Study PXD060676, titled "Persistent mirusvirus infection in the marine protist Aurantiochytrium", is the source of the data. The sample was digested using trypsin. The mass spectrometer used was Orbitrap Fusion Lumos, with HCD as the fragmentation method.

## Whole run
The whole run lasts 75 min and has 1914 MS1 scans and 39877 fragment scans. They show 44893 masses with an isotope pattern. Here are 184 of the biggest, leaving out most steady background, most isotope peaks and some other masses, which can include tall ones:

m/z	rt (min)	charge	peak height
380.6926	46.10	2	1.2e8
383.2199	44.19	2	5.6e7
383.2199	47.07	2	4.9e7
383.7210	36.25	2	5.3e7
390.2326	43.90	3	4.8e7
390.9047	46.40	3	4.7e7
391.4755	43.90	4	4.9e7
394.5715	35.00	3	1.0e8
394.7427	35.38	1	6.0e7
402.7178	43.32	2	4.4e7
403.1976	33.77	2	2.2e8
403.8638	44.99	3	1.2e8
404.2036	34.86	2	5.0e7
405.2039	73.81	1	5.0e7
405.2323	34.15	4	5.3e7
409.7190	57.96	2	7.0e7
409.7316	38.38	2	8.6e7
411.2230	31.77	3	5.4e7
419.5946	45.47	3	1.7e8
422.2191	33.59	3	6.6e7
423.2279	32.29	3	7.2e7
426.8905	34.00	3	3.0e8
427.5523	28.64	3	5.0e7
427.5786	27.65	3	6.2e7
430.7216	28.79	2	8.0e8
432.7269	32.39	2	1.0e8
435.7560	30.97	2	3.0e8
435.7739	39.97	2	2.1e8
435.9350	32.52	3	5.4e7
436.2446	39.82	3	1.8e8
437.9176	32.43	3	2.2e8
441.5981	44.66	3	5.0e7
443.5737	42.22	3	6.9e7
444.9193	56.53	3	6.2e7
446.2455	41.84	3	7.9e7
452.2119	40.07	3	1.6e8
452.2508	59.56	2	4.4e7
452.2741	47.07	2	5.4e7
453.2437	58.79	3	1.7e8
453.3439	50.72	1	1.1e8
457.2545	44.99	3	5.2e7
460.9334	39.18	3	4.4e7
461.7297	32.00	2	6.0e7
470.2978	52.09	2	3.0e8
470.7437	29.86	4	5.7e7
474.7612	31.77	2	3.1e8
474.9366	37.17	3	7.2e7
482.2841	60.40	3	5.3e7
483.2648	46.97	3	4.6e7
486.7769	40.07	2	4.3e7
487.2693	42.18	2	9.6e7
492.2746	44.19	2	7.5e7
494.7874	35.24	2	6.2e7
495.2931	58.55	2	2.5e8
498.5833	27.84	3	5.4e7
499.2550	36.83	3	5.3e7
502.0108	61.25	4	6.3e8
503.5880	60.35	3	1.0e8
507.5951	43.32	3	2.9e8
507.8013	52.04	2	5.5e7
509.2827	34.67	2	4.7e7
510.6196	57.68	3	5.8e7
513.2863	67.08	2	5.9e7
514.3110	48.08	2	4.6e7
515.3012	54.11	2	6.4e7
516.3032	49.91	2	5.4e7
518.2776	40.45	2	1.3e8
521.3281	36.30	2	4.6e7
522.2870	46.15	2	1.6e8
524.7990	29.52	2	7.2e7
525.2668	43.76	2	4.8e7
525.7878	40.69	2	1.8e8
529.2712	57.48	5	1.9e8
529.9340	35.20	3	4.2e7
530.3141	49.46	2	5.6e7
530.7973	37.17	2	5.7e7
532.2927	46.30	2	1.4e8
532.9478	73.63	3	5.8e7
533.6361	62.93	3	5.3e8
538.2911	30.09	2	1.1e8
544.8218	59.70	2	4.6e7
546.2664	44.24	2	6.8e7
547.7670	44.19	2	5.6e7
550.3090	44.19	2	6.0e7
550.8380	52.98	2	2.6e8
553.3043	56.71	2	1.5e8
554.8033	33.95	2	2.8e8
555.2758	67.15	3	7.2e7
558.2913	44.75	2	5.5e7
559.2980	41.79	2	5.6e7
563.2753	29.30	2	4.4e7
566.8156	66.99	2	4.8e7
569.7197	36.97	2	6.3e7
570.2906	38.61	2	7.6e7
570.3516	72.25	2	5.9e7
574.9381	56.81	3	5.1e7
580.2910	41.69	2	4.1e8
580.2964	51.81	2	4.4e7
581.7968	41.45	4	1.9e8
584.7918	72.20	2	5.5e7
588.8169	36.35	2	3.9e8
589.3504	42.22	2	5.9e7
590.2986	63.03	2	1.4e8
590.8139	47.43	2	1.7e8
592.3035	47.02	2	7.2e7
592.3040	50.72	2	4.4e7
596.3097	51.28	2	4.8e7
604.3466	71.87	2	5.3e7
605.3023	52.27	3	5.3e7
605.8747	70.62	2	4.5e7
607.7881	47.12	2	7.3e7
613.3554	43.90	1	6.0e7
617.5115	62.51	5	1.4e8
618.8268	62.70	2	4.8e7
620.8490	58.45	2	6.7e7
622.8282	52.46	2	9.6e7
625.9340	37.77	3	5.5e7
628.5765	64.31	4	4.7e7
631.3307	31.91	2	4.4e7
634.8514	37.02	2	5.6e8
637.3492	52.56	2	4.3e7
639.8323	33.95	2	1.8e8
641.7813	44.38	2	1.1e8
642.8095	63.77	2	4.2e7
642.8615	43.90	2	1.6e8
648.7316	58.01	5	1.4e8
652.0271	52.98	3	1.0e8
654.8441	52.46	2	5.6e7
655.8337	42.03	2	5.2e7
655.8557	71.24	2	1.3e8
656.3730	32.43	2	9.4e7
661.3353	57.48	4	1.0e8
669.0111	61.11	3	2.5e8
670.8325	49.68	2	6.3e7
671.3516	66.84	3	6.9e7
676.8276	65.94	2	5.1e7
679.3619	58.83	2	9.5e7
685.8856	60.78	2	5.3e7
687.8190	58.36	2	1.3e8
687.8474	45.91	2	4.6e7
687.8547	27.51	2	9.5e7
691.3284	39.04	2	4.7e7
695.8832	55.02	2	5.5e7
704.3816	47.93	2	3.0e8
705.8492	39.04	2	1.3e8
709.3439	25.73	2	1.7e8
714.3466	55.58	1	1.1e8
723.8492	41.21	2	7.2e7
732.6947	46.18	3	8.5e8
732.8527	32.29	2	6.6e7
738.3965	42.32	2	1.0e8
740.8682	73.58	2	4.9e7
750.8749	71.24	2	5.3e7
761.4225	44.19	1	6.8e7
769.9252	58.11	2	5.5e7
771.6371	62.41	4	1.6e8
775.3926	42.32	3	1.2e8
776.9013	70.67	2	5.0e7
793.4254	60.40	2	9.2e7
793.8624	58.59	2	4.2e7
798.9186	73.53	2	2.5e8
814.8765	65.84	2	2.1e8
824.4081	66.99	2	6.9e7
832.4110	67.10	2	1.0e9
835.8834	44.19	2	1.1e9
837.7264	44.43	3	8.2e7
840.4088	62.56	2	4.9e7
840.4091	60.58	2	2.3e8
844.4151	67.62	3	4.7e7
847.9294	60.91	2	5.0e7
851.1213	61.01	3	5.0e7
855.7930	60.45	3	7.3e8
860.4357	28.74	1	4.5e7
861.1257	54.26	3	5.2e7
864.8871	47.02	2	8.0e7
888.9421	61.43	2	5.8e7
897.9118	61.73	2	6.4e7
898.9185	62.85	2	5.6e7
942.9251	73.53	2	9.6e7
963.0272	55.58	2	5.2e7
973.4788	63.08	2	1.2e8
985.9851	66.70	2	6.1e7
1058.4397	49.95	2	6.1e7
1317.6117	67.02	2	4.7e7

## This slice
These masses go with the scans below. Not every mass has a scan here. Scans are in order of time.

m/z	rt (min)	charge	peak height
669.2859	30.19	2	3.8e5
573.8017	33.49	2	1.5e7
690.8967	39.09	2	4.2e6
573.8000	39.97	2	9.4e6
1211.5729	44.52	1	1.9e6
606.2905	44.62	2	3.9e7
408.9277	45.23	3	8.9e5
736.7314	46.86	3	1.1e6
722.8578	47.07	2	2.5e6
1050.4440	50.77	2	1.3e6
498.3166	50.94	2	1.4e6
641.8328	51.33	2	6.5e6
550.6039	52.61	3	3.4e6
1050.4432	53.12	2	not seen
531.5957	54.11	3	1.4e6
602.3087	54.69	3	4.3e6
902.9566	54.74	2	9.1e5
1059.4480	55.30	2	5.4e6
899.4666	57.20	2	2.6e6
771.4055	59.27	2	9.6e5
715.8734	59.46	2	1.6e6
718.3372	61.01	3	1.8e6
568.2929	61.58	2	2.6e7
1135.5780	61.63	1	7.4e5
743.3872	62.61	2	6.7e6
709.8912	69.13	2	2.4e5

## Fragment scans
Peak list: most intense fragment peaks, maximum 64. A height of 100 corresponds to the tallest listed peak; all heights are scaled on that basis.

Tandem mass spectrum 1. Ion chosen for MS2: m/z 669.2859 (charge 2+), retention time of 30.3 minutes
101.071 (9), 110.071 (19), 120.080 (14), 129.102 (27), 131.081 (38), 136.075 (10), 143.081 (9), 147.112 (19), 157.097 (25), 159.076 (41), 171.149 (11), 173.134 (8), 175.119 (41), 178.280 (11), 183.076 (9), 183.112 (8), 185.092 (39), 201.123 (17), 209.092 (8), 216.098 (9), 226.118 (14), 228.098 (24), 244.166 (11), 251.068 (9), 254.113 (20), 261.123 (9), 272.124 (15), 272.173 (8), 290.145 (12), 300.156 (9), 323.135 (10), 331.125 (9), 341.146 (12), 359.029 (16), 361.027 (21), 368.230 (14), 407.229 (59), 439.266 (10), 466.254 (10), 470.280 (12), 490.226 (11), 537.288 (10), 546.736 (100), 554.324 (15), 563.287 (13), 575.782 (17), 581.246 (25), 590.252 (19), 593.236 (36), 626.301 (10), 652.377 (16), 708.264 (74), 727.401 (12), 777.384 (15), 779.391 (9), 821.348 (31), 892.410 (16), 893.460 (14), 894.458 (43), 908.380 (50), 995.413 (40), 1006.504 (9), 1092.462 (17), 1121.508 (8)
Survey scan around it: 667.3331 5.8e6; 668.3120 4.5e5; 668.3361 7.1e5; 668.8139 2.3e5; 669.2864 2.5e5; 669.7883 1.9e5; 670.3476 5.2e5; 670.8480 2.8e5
Assignments: 175.119 (y1 +R), 290.145 (y2 +D), 490.226 (y4 +AE), 593.236 (y5 +C), 708.264 (y6 +D), 821.348 (y7 +I), 908.380 (y8 +S), 995.413 (y9 +S), 1092.462 (y10 +P), 546.736 (y10^2+), 590.252 (y11^2+ +S), 159.076 (b2 +GT), 581.246 (y11-H2O^2+), 228.098 (b3-H2O), 131.081 (a2), 157.097 (int SP-CO), 183.112 (int SI-H2O), 185.092 (int SP), 201.123 (int SI), 254.113 (int SPS-H2O), 272.124 (int SPS)
Peptide call: GTSPSSIDCAEDR (near certain, 99%)

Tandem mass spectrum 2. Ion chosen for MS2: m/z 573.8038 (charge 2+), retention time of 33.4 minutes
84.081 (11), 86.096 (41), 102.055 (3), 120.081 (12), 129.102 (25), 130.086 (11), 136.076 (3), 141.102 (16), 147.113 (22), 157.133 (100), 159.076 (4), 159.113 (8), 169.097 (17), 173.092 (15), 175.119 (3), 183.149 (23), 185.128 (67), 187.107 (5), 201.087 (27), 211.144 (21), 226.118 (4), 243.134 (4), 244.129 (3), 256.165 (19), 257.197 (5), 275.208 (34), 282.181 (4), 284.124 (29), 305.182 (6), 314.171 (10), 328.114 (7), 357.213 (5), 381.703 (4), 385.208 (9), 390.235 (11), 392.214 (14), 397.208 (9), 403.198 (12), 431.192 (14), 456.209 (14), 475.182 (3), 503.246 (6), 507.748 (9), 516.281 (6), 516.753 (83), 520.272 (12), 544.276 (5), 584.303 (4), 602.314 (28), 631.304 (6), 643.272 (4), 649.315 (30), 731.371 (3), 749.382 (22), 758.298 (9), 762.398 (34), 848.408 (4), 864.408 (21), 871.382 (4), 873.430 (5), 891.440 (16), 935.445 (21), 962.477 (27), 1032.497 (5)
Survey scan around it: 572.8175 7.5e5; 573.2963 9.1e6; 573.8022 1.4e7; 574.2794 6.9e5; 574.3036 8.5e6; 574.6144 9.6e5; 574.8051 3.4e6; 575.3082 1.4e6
Assignments: 147.113 (y1 +K), 275.208 (y2 +K), 390.235 (y3 +D), 602.314 (y5 +PD), 749.382 (y6 +F), 864.408 (y7 +D), 935.445 (y8 +A), 1032.497 (y9 +P), 516.753 (y9^2+), 211.144 (b2 +LP), 282.181 (b3 +A), 397.208 (b4 +D), 544.276 (b5 +F), 871.382 (b8 +PDD), 129.102 (y1-H2O), 130.086 (y1-NH3), 257.197 (y2-H2O), 584.303 (y5-H2O), 731.371 (y6-H2O), 507.748 (y9-H2O^2+), 183.149 (a2), 516.281 (a5), 284.124 (int PAD), 328.114 (int PDD), 431.192 (int PADF), 456.209 (int PDDK), 475.182 (int DFPD), 643.272 (int PADFPD), 84.081 (imm K-NH3), 86.096 (imm L/I), 120.081 (imm F)
Peptide call: LPADFPDDKK isolated at M+1 (very likely, 90%)

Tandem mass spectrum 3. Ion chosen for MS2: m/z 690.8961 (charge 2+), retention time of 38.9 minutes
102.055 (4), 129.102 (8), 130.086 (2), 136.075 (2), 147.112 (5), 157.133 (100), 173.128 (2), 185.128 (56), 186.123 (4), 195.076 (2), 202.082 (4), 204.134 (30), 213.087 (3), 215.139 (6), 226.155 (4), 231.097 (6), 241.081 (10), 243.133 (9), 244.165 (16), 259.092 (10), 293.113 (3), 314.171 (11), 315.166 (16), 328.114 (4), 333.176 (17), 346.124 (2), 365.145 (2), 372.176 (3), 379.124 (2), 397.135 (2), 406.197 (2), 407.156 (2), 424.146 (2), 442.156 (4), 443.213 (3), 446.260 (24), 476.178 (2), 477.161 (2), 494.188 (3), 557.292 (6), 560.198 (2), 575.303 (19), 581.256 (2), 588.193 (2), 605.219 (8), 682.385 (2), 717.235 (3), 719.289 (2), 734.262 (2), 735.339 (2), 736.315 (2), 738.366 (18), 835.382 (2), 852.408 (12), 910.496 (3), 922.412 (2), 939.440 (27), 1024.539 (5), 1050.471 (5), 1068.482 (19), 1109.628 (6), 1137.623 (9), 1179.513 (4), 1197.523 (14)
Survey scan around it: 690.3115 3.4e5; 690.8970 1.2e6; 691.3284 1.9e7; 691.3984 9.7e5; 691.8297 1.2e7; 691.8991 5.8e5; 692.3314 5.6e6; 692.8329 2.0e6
Assignments: 147.112 (y1 +K), 244.165 (y2 +P), 682.385 (b6), 1024.539 (b9 +VDQ), 1137.623 (b10 +L), 129.102 (y1-H2O), 130.086 (y1-NH3), 226.155 (y2-H2O), 1109.628 (a10), 102.055 (imm E)
Peptide call: VLSRPEVDQLPK (likely, 75%)

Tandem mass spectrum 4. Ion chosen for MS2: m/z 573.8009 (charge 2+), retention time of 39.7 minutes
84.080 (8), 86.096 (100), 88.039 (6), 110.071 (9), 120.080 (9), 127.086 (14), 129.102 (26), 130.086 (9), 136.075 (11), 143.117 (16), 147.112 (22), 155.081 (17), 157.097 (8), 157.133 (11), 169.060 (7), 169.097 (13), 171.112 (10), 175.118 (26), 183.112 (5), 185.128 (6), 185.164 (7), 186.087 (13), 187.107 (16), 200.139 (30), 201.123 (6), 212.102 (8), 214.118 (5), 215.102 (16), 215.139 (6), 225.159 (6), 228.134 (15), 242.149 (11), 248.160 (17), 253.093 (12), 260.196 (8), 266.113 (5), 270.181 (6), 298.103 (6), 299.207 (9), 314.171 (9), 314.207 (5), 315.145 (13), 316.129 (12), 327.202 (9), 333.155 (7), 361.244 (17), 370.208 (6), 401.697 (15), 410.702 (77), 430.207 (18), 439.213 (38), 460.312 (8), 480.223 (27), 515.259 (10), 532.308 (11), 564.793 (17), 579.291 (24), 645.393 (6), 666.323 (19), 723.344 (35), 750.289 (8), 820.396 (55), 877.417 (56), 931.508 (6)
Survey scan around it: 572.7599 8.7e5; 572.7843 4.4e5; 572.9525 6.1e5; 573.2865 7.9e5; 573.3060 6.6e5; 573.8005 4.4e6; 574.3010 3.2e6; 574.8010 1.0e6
Assignments: 175.118 (y1 +R), 480.223 (y4 +CTT), 579.291 (y5 +V), 666.323 (y6 +S), 723.344 (y7 +G), 820.396 (y8 +P), 410.702 (y8^2+), 877.417 (y9 +G), 439.213 (y9^2+), 157.097 (b2 +VG), 270.181 (b3 +I), 327.202 (b4 +G), 401.697 (y8-H2O^2+), 430.207 (y9-H2O^2+), 515.259 (y11-H2O^2+), 129.102 (a2), 299.207 (a4), 564.793 (prec-H2O^2+), 127.086 (int GP-CO), 143.117 (int GI-CO), 155.081 (int GP), 169.097 (int SV-H2O), 171.112 (int GI), 187.107 (int SV), 212.102 (int GPG), 228.134 (int GIG), 86.096 (imm L/I)
Peptide call: VGIGPGSVCTTR (near certain, 99%)

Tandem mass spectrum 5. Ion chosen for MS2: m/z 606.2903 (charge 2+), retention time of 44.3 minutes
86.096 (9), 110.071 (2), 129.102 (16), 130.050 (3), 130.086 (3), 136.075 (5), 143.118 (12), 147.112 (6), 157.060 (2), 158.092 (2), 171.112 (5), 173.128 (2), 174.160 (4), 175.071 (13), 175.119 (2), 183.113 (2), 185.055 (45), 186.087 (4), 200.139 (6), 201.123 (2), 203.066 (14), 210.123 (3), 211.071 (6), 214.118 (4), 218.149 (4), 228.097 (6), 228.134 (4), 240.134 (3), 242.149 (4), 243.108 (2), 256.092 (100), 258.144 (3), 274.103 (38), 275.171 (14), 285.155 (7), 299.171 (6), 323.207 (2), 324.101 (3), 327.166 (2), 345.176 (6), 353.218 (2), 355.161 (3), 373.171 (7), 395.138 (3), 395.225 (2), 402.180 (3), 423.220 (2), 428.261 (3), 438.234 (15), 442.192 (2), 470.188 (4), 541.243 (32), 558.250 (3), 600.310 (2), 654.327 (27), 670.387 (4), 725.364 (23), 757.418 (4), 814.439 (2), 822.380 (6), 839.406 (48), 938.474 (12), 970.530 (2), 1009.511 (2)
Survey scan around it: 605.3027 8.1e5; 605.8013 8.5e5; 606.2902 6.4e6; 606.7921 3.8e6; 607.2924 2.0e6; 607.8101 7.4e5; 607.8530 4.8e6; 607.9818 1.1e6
Assignments: 147.112 (y1 +K), 218.149 (y2 +A), 275.171 (y3 +G), 438.234 (y4 +Y), 541.243 (y5 +C), 654.327 (y6 +I), 725.364 (y7 +A), 839.406 (y8 +N), 938.474 (y9 +V), 1009.511 (y10 +A), 203.066 (b2 +DS), 274.103 (b3 +A), 373.171 (b4 +V), 558.250 (b6 +NA), 129.102 (y1-H2O), 130.086 (y1-NH3), 200.139 (y2-H2O), 201.123 (y2-NH3), 258.144 (y3-NH3), 822.380 (y8-NH3), 185.055 (b2-H2O), 256.092 (b3-H2O), 355.161 (b4-H2O), 470.188 (b5-NH3), 175.071 (a2), 345.176 (a4), 143.118 (int AV-CO), 158.092 (int NA-CO), 171.112 (int AV), 186.087 (int NA), 214.118 (int VN), 285.155 (int AVN), 299.171 (int NAI), 324.101 (int CYG), 395.138 (int CYGA), 402.180 (int NAIC), 86.096 (imm L/I), 136.075 (imm Y)
Peptide call: DSAVNAICYGAK (near certain, 99%)

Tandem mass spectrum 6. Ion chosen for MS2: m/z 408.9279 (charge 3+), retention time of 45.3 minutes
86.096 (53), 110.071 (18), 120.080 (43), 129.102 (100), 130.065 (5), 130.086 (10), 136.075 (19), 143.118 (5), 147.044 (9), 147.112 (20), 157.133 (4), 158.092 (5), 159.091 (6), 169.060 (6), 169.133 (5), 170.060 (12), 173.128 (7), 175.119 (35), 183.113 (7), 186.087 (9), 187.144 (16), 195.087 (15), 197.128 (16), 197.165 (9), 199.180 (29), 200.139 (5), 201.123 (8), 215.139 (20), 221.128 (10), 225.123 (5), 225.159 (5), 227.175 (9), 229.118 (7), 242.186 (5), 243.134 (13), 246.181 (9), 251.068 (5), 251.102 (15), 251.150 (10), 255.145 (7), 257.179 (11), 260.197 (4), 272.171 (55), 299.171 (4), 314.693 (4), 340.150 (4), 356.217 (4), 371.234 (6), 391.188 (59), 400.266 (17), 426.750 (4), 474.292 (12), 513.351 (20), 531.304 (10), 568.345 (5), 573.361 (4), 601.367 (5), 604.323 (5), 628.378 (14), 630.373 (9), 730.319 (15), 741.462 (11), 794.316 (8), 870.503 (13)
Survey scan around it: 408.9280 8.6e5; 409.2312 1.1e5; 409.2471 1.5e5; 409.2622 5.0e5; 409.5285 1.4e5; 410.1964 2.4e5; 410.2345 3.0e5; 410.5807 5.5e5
Assignments: 175.119 (y1 +R), 272.171 (y2 +P), 400.266 (y3 +K), 513.351 (y4 +L), 257.179 (y4^2+), 628.378 (y5 +D), 314.693 (y5^2+), 741.462 (y6 +L), 371.234 (y6^2+), 870.503 (y7 +E), 242.186 (b2 +KL), 158.092 (y1-NH3), 255.145 (y2-NH3), 426.750 (y7-H2O^2+), 225.159 (b2-NH3), 169.133 (b3-H2O^2+), 356.217 (int LIE), 86.096 (imm L/I)
Peptide call: KLIELDLKPR (near certain, 99%)

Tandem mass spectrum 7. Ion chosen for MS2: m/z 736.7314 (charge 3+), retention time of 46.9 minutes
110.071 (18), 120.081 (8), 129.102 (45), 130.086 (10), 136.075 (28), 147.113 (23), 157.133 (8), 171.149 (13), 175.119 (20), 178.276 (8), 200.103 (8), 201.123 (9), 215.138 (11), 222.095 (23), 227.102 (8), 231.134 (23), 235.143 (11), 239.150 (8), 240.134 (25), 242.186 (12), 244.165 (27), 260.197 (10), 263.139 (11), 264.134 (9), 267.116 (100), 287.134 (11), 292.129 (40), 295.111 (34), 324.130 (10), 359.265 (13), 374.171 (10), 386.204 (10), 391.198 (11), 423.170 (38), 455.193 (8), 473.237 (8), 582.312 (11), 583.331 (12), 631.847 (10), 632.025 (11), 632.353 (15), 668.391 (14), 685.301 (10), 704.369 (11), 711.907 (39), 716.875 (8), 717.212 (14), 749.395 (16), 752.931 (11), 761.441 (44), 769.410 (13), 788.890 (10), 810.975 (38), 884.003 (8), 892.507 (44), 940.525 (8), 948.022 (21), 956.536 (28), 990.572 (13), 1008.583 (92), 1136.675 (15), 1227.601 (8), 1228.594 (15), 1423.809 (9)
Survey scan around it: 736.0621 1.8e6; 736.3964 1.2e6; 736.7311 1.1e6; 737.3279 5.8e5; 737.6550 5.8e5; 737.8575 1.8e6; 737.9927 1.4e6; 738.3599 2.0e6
Assignments: 147.113 (y1 +K), 260.197 (y2 +L), 359.265 (y3 +V), 1008.583 (y9), 1136.675 (y10 +K), 668.391 (y12^2+ +AQ), 711.907 (y13^2+ +S), 761.441 (y14^2+ +V), 810.975 (y15^2+ +V), 892.507 (y16^2+ +Y), 956.536 (y17^2+ +Q), 295.111 (b2 +MY), 423.170 (b3 +Q), 685.301 (b5 +YV), 129.102 (y1-H2O), 130.086 (y1-NH3), 242.186 (y2-H2O), 990.572 (y9-H2O), 752.931 (y14-NH3^2+), 948.022 (y17-NH3^2+), 267.116 (a2), 200.103 (int AQ), 201.123 (int VT), 235.143 (int YV-CO), 263.139 (int YV), 264.134 (int YQ-CO), 287.134 (int SAQ), 292.129 (int YQ), 386.204 (int VSAQ), 391.198 (int QYV), 455.193 (int YQY), 110.071 (imm H), 136.075 (imm Y)
Peptide call: MYQYVVSAQKPTNVTHVLK isolated at M+2 (near certain, 99%)

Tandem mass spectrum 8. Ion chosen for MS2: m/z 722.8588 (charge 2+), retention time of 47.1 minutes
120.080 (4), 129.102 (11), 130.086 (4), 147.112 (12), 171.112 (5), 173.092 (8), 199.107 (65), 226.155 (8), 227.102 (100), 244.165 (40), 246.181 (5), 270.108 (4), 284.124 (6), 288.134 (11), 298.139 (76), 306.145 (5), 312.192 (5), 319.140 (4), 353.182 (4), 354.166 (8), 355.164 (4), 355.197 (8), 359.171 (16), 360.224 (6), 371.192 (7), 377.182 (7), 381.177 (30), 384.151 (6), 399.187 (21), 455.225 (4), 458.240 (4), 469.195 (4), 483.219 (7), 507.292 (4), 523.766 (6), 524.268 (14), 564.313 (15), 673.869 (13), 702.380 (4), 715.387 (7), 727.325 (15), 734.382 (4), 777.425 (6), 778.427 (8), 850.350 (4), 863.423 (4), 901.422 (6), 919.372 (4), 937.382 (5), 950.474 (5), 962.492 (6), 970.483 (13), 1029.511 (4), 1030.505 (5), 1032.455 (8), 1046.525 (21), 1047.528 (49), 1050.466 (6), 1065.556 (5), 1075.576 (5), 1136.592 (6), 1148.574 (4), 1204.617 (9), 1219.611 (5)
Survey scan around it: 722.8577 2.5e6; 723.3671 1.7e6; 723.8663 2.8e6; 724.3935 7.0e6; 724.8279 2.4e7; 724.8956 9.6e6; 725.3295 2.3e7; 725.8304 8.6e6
Assignments: 147.112 (y1 +K), 246.181 (y2 +V), 360.224 (y3 +N), 507.292 (y4 +F), 564.313 (y5 +G), 777.425 (y7 +NV), 1046.525 (y10 +PGD), 523.766 (y10^2+), 227.102 (b2 +PE), 298.139 (b3 +A), 399.187 (b4 +T), 129.102 (y1-H2O), 130.086 (y1-NH3), 381.177 (b4-H2O), 199.107 (a2), 371.192 (a4), 173.092 (int AT), 270.108 (int PGD), 319.140 (int GFN), 384.151 (int PGDN), 483.219 (int PGDNV), 120.080 (imm F)
Peptide call: PEATPGDNVGFNVK (near certain, 99%)

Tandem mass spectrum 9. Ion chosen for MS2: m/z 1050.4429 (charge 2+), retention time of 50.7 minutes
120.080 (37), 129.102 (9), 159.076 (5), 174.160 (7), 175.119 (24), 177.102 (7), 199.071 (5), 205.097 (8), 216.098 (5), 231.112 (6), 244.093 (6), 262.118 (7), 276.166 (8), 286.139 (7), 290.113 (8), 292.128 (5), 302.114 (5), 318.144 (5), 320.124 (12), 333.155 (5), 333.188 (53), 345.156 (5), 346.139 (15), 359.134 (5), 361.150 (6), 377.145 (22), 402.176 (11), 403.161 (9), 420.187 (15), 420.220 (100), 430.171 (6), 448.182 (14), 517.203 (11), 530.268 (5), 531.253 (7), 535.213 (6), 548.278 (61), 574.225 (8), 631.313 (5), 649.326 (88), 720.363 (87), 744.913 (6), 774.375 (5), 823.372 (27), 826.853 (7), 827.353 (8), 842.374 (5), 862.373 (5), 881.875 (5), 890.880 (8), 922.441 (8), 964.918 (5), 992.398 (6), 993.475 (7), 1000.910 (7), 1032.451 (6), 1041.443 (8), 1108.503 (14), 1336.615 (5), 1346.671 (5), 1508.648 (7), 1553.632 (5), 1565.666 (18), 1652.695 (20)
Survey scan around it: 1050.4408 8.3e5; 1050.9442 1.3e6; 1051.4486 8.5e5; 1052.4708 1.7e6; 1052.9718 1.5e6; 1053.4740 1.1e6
Assignments: 175.119 (y1 +R), 276.166 (y2 +T), 333.188 (y3 +G), 420.220 (y4 +S), 548.278 (y5 +Q), 649.326 (y6 +T), 720.363 (y7 +A), 823.372 (y8 +C), 922.441 (y9 +V), 993.475 (y10 +A), 1108.503 (y11 +D), 1336.615 (y13 +EV), 1508.648 (y15 +S(-h2o)C), 1565.666 (y16 +G), 1652.695 (y17 +S), 826.853 (y17^2+), 862.373 (y18^2+ +A), 890.880 (y19^2+ +G), 320.124 (b3 +DGF), 377.145 (b4 +G), 448.182 (b5 +A), 535.213 (b6 +S), 530.268 (y5-H2O), 531.253 (y5-NH3), 631.313 (y6-H2O), 881.875 (y19-H2O^2+), 302.114 (b3-H2O), 359.134 (b4-H2O), 430.171 (b5-H2O), 517.203 (b6-H2O), 574.225 (b7-H2O), 292.128 (a3), 420.187 (a5), 1041.443 (prec-H2O^2+), 159.076 (int AS), 177.102 (int GF-CO), 205.097 (int GF), 216.098 (int QS), 262.118 (int GFG), 286.139 (int VDA), 333.155 (int GFGA), 345.156 (int AVCA), 120.080 (imm F), 827.353 (y17^2+ 13C)
Peptide call: DGFGASGS(-h2o)CEVDAVCATQSGTR (very likely, 85%)

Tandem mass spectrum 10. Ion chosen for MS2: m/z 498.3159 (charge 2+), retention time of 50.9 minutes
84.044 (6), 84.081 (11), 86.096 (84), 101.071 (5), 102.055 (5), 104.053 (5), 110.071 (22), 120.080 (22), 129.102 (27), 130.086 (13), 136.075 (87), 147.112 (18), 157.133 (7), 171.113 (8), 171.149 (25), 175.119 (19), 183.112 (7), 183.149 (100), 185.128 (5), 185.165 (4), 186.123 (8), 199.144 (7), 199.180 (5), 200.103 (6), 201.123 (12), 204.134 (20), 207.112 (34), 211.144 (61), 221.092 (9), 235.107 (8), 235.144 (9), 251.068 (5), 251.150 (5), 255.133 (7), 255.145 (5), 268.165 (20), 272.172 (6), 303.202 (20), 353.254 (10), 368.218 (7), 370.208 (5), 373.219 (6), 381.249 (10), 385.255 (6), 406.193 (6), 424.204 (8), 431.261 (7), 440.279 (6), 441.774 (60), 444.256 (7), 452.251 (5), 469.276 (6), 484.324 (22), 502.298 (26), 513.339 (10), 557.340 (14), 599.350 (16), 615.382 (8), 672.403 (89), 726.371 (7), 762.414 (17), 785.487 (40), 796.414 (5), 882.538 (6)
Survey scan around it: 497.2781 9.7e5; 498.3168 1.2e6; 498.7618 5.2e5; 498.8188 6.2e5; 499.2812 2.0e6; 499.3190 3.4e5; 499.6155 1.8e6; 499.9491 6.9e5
Assignments: 147.112 (y1 +K), 204.134 (y2 +G), 303.202 (y3 +V), 431.261 (y4 +Q), 502.298 (y5 +A), 615.382 (y6 +I), 672.403 (y7 +G), 785.487 (y8 +L), 882.538 (y9 +P), 441.774 (y9^2+), 211.144 (b2 +LP), 381.249 (b4 +LG), 129.102 (y1-H2O), 130.086 (y1-NH3), 186.123 (y2-H2O), 183.149 (a2), 353.254 (a4), 157.133 (int IA-CO), 171.113 (int LG), 185.128 (int IA), 200.103 (int AQ), 268.165 (int PLG), 370.208 (int GIAQ), 84.044 (imm Q-NH3), 84.081 (imm K-NH3), 86.096 (imm L/I), 101.071 (imm Q)
Peptide call: LPLGIAQVGK (near certain, 99%)

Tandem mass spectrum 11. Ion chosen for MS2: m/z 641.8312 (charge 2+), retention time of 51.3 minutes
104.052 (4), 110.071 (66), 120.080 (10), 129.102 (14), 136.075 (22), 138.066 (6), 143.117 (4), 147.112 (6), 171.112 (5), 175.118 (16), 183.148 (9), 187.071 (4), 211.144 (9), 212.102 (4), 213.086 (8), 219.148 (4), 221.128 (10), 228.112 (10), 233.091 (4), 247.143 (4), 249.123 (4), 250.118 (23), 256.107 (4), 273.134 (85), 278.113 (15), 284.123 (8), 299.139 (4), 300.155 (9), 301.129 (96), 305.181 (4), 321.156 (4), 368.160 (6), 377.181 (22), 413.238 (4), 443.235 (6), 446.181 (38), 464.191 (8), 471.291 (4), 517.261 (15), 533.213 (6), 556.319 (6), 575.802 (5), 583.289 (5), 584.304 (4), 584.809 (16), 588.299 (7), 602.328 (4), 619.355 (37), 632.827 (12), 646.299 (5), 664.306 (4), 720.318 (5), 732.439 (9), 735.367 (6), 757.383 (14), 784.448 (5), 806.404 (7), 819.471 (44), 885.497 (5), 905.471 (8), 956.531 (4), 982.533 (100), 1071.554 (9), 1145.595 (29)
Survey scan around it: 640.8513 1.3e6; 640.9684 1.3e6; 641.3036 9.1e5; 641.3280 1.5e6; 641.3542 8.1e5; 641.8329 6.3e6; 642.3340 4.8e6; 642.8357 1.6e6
Assignments: 175.118 (y1 +R), 619.355 (y5), 732.439 (y6 +L), 819.471 (y7 +S), 982.533 (y8 +Y), 1145.595 (y9 +Y), 301.129 (b2 +HY), 464.191 (b3 +Y), 664.306 (b5 +SL), 321.156 (y2-NH3), 602.328 (y5-NH3), 446.181 (b3-H2O), 533.213 (b4-H2O), 646.299 (b5-H2O), 273.134 (a2), 632.827 (prec-H2O^2+), 183.148 (int LP-CO), 211.144 (int LP), 110.071 (imm H), 136.075 (imm Y)
Peptide call: HYYSLPIAYR (near certain, 99%)

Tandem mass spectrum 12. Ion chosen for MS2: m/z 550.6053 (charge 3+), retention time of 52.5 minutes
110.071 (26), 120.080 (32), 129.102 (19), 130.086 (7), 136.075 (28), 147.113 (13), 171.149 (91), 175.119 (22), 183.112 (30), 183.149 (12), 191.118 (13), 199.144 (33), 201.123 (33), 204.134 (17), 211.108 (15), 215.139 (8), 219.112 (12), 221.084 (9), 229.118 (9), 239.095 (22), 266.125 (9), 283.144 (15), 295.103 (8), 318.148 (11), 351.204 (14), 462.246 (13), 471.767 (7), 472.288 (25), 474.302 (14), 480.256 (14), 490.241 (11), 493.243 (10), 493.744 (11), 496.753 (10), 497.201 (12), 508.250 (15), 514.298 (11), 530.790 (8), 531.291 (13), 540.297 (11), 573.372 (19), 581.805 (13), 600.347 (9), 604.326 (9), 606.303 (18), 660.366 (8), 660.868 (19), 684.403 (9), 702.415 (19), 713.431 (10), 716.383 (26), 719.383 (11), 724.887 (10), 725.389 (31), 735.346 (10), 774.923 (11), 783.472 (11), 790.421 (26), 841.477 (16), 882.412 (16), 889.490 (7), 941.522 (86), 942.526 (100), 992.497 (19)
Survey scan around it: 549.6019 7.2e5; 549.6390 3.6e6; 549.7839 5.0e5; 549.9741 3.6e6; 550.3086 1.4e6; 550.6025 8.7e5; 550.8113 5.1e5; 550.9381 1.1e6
Assignments: 147.113 (y1 +K), 204.134 (y2 +G), 719.383 (y6), 790.421 (y7 +A), 889.490 (y8 +V), 992.497 (y9 +C), 496.753 (y9^2+), 581.805 (y11^2+ +GL), 229.118 (b2 +EV), 129.102 (y1-H2O), 130.086 (y1-NH3), 211.108 (b2-H2O), 201.123 (a2), 120.080 (imm F)
Peptide call: EVGSN(deam)GLCVAFRPDGK (very likely, 90%)

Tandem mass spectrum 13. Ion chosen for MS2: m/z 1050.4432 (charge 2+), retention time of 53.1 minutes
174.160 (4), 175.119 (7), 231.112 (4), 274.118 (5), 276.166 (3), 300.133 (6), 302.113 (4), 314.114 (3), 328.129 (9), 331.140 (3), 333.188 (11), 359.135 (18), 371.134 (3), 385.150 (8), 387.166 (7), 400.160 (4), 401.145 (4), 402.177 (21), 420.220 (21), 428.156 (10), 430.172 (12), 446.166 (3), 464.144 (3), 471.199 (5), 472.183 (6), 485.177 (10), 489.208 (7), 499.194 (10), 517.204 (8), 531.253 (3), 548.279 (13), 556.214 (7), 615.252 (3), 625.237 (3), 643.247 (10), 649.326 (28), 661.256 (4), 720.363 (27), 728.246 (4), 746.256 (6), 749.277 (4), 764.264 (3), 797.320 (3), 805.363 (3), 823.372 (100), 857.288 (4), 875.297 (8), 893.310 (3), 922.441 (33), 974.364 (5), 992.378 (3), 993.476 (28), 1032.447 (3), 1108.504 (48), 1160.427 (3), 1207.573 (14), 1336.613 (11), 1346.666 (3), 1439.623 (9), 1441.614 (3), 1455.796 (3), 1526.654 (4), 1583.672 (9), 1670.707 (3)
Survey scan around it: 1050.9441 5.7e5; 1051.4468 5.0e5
Same precursor as scan 9, but 2 min later. A modification may sit on another residue here, which would move the fragments between the two sites. Shared peaks include scan 9's y5, y6, y7, y8, y9, y10, y11 and y13.
Assignments: 175.119 (y1 +R), 276.166 (y2 +T), 333.188 (y3 +G), 420.220 (y4 +S), 548.279 (y5 +Q), 649.326 (y6 +T), 720.363 (y7 +A), 823.372 (y8 +C), 922.441 (y9 +V), 993.476 (y10 +A), 1108.504 (y11 +D), 1207.573 (y12 +V), 1336.613 (y13 +E), 1439.623 (y14 +C), 1526.654 (y15 +S), 1583.672 (y16 +G), 1670.707 (y17 +S), 302.113 (b3 +D(-h2o)GF), 359.135 (b4 +G), 430.172 (b5 +A), 517.204 (b6 +S), 661.256 (b8 +GS), 764.264 (b9 +C), 893.310 (b10 +E), 992.378 (b11 +V), 531.253 (y5-NH3), 805.363 (y8-H2O), 499.194 (b6-H2O), 556.214 (b7-H2O), 643.247 (b8-H2O), 746.256 (b9-H2O), 875.297 (b10-H2O), 974.364 (b11-H2O), 1160.427 (b13-H2O), 274.118 (a3), 331.140 (a4), 402.177 (a5), 489.208 (a6)
Peptide call: D(-h2o)GFGASGSCEVDAVCATQSGTR (very likely, 85%)

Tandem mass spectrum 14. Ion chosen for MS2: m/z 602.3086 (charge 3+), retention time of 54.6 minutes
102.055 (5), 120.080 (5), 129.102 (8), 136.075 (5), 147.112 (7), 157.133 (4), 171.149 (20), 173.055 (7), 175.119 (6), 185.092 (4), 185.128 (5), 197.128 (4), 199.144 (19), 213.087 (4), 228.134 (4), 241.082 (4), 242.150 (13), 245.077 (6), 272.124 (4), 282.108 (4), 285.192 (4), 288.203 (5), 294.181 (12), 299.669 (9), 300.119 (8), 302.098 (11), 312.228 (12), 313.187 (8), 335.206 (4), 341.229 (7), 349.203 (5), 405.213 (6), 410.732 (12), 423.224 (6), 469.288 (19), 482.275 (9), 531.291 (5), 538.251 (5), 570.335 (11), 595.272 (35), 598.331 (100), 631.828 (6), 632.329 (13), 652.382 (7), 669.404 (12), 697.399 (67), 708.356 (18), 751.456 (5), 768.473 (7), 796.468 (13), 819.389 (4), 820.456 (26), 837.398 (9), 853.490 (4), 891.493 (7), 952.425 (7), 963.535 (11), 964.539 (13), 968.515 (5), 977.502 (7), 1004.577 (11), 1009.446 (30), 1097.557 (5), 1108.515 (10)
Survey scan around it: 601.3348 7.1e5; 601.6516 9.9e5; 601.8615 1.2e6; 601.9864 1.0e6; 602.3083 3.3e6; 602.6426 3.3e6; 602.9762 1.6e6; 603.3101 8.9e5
Assignments: no ion series assigned
Peptide call: unidentified

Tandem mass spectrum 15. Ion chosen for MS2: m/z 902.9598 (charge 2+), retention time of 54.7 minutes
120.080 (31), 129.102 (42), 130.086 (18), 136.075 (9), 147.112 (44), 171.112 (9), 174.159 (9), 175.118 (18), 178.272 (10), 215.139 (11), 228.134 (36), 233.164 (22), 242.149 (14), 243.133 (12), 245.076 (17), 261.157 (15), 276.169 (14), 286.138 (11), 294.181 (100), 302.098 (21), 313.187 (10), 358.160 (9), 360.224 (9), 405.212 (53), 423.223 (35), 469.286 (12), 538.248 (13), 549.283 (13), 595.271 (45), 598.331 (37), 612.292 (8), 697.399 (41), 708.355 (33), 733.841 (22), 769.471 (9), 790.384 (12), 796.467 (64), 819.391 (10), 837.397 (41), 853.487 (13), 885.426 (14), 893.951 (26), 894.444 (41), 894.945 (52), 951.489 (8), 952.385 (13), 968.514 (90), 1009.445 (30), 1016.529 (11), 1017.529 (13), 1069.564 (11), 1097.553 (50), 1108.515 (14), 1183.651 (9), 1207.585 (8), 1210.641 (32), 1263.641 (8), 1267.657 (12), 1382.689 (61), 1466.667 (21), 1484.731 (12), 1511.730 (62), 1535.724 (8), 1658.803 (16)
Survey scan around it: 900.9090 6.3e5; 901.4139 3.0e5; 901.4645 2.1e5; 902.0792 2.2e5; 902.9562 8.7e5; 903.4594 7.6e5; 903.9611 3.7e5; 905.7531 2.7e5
Assignments: no ion series assigned
Peptide call: unassigned

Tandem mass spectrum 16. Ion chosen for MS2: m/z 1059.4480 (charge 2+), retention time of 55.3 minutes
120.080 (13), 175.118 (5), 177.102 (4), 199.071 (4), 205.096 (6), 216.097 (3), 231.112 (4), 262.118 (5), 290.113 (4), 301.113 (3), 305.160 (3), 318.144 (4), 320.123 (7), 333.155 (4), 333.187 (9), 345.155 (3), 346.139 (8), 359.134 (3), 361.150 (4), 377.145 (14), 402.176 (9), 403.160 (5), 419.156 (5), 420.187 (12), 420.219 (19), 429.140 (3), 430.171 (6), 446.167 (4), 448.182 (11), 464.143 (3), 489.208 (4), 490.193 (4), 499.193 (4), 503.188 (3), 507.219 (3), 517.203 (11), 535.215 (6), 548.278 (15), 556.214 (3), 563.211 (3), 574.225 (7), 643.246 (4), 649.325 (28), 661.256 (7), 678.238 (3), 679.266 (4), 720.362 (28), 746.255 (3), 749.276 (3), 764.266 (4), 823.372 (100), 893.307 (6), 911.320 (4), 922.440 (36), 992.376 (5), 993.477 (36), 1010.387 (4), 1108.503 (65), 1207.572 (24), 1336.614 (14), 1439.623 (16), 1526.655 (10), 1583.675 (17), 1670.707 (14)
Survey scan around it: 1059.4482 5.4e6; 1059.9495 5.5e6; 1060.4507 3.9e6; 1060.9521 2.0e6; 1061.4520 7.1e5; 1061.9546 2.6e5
Relative to scan 13, the neutral mass is about 18.01 Da heavier. Shared peaks include scan 13's y10, y11, y12, y13, y14, y15, y16 and y17. Shifted by that mass: that scan's b3 to 320.123, b4 to 377.145, b5 to 448.182, b6 to 535.215, b8 to 679.266.
Assignments: 175.118 (y1 +R), 333.187 (y3 +GT), 420.219 (y4 +S), 548.278 (y5 +Q), 649.325 (y6 +T), 720.362 (y7 +A), 823.372 (y8 +C), 922.440 (y9 +V), 993.477 (y10 +A), 1108.503 (y11 +D), 1207.572 (y12 +V), 1336.614 (y13 +E), 1439.623 (y14 +C), 1526.655 (y15 +S), 1583.675 (y16 +G), 1670.707 (y17 +S), 320.123 (b3 +DGF), 377.145 (b4 +G), 448.182 (b5 +A), 535.215 (b6 +S), 679.266 (b8 +GS), 911.320 (b10 +CE), 1010.387 (b11 +V), 359.134 (b4-H2O), 430.171 (b5-H2O), 517.203 (b6-H2O), 574.225 (b7-H2O), 661.256 (b8-H2O), 764.266 (b9-H2O), 893.307 (b10-H2O), 992.376 (b11-H2O), 420.187 (a5), 507.219 (a6), 177.102 (int GF-CO), 205.096 (int GF), 216.097 (int QS), 262.118 (int GFG), 333.155 (int GFGA), 419.156 (int SCEV), 120.080 (imm F)
Peptide call: DGFGASGSCEVDAVCATQSGTR (near certain, 99%)

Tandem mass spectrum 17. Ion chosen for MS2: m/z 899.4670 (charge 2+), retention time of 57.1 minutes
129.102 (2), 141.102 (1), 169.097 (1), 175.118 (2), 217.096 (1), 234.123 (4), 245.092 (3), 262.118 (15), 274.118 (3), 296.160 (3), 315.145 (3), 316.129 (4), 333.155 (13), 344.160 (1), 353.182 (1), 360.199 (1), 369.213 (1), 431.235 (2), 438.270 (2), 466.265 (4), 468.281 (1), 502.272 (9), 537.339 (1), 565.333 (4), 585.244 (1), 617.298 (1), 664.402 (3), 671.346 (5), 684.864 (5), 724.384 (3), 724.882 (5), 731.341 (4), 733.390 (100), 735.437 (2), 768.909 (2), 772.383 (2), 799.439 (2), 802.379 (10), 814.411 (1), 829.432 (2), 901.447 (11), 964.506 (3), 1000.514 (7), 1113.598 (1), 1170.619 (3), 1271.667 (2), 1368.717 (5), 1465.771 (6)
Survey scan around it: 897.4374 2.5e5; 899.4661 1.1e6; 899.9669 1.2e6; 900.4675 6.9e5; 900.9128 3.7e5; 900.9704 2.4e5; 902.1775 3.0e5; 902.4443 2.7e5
Assignments: no ion series assigned
Peptide call: no reliable match

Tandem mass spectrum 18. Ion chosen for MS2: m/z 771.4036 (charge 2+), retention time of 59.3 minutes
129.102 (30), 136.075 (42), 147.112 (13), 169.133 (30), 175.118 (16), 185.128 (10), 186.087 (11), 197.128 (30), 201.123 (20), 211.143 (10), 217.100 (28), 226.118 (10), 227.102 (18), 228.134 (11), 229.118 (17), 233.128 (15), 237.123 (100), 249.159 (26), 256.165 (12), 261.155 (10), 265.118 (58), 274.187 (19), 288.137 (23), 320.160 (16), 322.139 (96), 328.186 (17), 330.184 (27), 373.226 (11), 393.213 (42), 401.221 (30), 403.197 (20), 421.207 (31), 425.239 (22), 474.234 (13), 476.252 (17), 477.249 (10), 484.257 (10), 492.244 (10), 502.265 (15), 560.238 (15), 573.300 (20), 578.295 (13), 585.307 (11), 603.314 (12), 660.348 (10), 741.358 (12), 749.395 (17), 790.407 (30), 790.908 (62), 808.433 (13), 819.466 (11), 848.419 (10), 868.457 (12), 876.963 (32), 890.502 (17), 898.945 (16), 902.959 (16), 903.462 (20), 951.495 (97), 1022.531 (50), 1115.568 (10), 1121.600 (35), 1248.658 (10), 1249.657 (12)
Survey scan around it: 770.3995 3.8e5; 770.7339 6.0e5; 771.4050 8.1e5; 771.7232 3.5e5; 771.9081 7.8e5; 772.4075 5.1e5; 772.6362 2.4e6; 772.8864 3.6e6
Assignments: 147.112 (y1 +K), 477.249 (y5), 578.295 (y6 +T), 741.358 (y7 +Y), 951.495 (y9 +PL), 476.252 (y9^2+), 1022.531 (y10 +A), 1121.600 (y11 +V), 265.118 (b2 +TY), 322.139 (b3 +G), 421.207 (b4 +V), 129.102 (y1-H2O), 201.123 (y2-NH3), 403.197 (b4-H2O), 502.265 (b5-H2O), 573.300 (b6-H2O), 237.123 (a2), 393.213 (a4), 211.143 (int PL), 256.165 (int GVV), 320.160 (int YGV), 603.314 (int PLYTGA), 136.075 (imm Y)
Peptide call: TYGVVAPLYTGAMAK (near certain, 99%)

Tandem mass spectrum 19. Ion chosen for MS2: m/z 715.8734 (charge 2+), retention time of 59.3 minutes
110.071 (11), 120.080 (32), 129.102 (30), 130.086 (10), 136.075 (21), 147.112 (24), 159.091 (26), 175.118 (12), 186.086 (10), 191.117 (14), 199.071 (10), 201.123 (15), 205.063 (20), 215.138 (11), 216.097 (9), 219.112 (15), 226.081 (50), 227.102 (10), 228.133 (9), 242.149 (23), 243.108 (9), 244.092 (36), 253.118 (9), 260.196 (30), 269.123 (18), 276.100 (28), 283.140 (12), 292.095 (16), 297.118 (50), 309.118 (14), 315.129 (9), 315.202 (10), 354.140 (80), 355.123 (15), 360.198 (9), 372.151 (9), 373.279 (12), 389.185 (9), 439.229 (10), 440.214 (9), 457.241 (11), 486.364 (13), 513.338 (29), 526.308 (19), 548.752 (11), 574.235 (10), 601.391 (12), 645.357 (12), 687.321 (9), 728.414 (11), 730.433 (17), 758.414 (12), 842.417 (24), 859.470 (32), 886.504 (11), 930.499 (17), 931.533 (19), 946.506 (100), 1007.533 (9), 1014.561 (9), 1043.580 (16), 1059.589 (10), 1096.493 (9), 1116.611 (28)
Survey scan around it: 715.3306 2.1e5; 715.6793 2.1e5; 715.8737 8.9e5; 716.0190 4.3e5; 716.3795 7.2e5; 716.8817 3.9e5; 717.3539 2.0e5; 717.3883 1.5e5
Assignments: 147.112 (y1 +K), 260.196 (y2 +L), 373.279 (y3 +L), 486.364 (y4 +L), 601.391 (y5 +D), 730.433 (y6 +E), 859.470 (y7 +E), 946.506 (y8 +S), 1059.589 (y9 +L), 1116.611 (y10 +G), 244.092 (b2 +EN), 315.129 (b3 +A), 372.151 (b4 +G), 129.102 (y1-H2O), 130.086 (y1-NH3), 226.081 (b2-H2O), 297.118 (b3-H2O), 354.140 (b4-H2O), 355.123 (b4-NH3), 216.097 (a2), 186.086 (int NA), 201.123 (int LS), 242.149 (int AGL), 243.108 (int NAG)
Peptide call: ENAGLSEEDLLLK (near certain, 99%)

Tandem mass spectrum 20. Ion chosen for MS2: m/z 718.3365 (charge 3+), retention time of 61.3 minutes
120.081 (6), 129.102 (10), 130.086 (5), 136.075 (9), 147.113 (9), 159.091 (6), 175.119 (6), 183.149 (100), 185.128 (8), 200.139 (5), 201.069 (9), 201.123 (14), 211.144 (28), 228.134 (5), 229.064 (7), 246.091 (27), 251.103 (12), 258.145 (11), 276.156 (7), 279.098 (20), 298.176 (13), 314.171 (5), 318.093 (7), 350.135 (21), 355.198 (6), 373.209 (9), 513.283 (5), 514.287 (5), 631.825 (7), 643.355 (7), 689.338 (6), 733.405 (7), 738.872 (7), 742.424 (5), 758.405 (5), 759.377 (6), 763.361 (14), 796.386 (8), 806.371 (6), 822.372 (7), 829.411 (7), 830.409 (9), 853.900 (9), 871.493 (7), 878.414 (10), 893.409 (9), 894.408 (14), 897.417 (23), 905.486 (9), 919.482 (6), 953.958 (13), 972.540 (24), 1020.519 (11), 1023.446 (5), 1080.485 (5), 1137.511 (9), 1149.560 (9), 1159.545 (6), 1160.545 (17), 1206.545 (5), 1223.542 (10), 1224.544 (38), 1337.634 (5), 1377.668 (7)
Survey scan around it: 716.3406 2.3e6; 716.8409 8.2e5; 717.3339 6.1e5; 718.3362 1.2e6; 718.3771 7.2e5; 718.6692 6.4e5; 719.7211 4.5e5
Assignments: 147.113 (y1 +K), 276.156 (y2 +E), 373.209 (y3 +P), 643.355 (y5 +NR), 742.424 (y6 +V), 905.486 (y7 +Y), 1020.519 (y8 +D), 1149.560 (y9 +E), 631.825 (y10^2+ +L), 1377.668 (y11 +D), 689.338 (y11^2+), 738.872 (y12^2+ +V), 796.386 (y13^2+ +D), 853.900 (y14^2+ +D), 897.417 (y15^2+ +S), 953.958 (y16^2+ +L), 246.091 (b2 +MN), 129.102 (y1-H2O), 130.086 (y1-NH3), 258.145 (y2-H2O), 355.198 (y3-H2O), 229.064 (b2-NH3), 318.093 (int SDD), 136.075 (imm Y)
Peptide call: MNLSDDVDLEDYVNRPEK isolated at M+1 (near certain, 99%)

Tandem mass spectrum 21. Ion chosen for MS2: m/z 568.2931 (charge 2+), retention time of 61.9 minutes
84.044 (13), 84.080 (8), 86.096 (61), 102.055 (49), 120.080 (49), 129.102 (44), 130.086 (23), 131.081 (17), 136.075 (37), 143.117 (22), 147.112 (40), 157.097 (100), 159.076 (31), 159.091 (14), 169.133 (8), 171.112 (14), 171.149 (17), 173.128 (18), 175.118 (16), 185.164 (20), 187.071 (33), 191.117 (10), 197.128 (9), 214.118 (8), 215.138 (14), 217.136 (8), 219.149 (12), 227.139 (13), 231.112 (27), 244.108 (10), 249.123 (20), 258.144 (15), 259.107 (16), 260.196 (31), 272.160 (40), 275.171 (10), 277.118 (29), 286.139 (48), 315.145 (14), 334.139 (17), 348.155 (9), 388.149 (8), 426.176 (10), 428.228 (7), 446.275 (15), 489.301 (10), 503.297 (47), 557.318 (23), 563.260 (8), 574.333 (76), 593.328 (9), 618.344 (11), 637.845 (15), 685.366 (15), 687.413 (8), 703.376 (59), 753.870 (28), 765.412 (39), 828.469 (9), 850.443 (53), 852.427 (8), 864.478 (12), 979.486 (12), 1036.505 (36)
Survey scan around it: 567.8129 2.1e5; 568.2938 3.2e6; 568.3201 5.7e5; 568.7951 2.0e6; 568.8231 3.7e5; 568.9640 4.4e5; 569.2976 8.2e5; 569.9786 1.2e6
Assignments: 147.112 (y1 +K), 260.196 (y2 +L), 446.275 (y3 +W), 503.297 (y4 +G), 574.333 (y5 +A), 703.376 (y6 +E), 850.443 (y7 +F), 979.486 (y8 +E), 1036.505 (y9 +G), 157.097 (b2 +VG), 286.139 (b3 +E), 130.086 (y1-NH3), 685.366 (y6-H2O), 129.102 (a2), 258.144 (a3), 159.076 (int GE-CO), 187.071 (int GE), 244.108 (int GW), 249.123 (int EF-CO), 259.107 (int EF-H2O), 277.118 (int EF), 315.145 (int AGW), 334.139 (int GEF), 348.155 (int FEA), 428.228 (int AGWL), 84.044 (imm E-H2O), 84.080 (imm K-NH3), 86.096 (imm L/I), 102.055 (imm E), 120.080 (imm F), 159.091 (imm W)
Peptide call: VGEFEAGWLK (near certain, 99%)

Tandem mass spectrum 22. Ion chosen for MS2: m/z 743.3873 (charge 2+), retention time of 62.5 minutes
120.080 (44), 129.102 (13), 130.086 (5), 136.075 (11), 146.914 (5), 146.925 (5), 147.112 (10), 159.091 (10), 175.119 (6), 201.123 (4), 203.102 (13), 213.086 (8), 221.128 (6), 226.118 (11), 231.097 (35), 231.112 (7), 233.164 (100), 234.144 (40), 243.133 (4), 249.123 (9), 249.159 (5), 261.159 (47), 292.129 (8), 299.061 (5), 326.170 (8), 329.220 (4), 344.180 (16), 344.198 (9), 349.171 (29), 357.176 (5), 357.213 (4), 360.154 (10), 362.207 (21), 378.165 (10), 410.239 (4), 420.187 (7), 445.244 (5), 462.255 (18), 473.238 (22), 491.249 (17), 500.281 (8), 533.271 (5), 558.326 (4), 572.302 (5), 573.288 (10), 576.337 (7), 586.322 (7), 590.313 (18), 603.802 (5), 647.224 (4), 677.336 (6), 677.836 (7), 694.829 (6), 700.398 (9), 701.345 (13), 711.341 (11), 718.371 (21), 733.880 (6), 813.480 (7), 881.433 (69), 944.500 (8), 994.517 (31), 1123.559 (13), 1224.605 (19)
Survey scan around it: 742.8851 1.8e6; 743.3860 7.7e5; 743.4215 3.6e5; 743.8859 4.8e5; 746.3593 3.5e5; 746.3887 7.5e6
Assignments: 147.112 (y1 +K), 234.144 (y2 +S), 349.171 (y3 +D), 462.255 (y4 +I), 590.313 (y5 +Q), 718.371 (y6 +Q), 881.433 (y7 +Y), 994.517 (y8 +I), 1123.559 (y9 +E), 1224.605 (y10 +T), 261.159 (b2 +LF), 362.207 (b3 +T), 491.249 (b4 +E), 129.102 (y1-H2O), 130.086 (y1-NH3), 572.302 (y5-H2O), 573.288 (y5-NH3), 701.345 (y6-NH3), 603.802 (y10-H2O^2+), 677.336 (y11-H2O^2+), 344.198 (b3-H2O), 473.238 (b4-H2O), 586.322 (b5-H2O), 233.164 (a2), 733.880 (prec-H2O^2+), 203.102 (int TE-CO), 213.086 (int TE-H2O), 221.128 (int FT-CO), 231.097 (int TE), 231.112 (int FT-H2O), 243.133 (int EI), 249.123 (int FT), 292.129 (int YQ), 326.170 (int TEI-H2O), 344.180 (int TEI), 357.176 (int QID), 360.154 (int FTE-H2O), 378.165 (int FTE), 420.187 (int YQQ), 533.271 (int IYQQ), 120.080 (imm F), 136.075 (imm Y), 677.836 (y11-H2O^2+ 13C)
Peptide call: LFTEIYQQIDSK isolated at M+1 (near certain, 99%)

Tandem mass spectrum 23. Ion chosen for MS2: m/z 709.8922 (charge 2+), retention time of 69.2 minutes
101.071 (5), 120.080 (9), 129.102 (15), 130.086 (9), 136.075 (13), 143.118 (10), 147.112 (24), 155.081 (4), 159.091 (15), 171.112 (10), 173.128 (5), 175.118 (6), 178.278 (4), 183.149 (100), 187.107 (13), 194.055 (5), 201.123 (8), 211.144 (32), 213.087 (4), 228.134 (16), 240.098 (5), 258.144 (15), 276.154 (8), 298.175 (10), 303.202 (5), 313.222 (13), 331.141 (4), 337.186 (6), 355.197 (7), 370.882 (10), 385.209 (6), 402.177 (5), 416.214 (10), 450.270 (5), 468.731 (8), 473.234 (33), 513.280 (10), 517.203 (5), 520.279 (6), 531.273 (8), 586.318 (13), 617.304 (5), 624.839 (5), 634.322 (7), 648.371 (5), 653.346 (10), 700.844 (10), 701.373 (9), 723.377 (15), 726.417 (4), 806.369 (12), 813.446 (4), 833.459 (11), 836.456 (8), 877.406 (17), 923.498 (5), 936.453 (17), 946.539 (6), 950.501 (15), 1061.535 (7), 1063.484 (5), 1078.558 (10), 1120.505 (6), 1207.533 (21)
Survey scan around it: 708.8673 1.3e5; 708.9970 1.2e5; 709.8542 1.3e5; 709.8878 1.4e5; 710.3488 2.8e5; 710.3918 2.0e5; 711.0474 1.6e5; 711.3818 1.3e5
Assignments: 147.112 (y1 +K), 416.214 (y4 +PGD), 473.234 (y5 +G), 586.318 (y6 +I), 723.377 (y7 +H), 836.456 (y8 +L), 950.501 (y9 +N), 1078.558 (y10 +Q), 624.839 (y12^2+ +GI), 653.346 (y13^2+ +G), 171.112 (b2 +LG), 228.134 (b3 +G), 833.459 (b8), 946.539 (b9 +I), 129.102 (y1-H2O), 130.086 (y1-NH3), 1061.535 (y10-NH3), 531.273 (y10-NH3^2+), 143.118 (a2), 701.373 (prec-NH3^2+), 101.071 (imm Q)
Peptide call: LGGIQNLHIGPGDK (near certain, 99%)

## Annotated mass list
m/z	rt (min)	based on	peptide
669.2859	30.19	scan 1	GTSPSSIDCAEDR
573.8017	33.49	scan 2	LPADFPDDKK isolated at M+1
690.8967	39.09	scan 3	VLSRPEVDQLPK (uncertain)
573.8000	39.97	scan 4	VGIGPGSVCTTR
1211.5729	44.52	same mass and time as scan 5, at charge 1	DSAVNAICYGAK
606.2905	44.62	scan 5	DSAVNAICYGAK
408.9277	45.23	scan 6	KLIELDLKPR
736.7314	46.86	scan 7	MYQYVVSAQKPTNVTHVLK isolated at M+2
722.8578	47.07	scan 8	PEATPGDNVGFNVK
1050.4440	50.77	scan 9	DGFGASGS(-h2o)CEVDAVCATQSGTR
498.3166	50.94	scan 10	LPLGIAQVGK
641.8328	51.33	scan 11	HYYSLPIAYR
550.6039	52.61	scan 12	EVGSN(deam)GLCVAFRPDGK
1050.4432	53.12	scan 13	D(-h2o)GFGASGSCEVDAVCATQSGTR
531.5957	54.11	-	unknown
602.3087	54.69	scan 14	unknown
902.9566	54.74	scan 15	unknown
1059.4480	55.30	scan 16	DGFGASGSCEVDAVCATQSGTR
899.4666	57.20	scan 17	unknown
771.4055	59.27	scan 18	TYGVVAPLYTGAMAK
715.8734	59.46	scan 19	ENAGLSEEDLLLK
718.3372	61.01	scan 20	MNLSDDVDLEDYVNRPEK isolated at M+1
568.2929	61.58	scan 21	VGEFEAGWLK
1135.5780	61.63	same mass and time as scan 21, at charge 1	VGEFEAGWLK
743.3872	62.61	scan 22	LFTEIYQQIDSK isolated at M+1
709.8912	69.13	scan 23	LGGIQNLHIGPGDK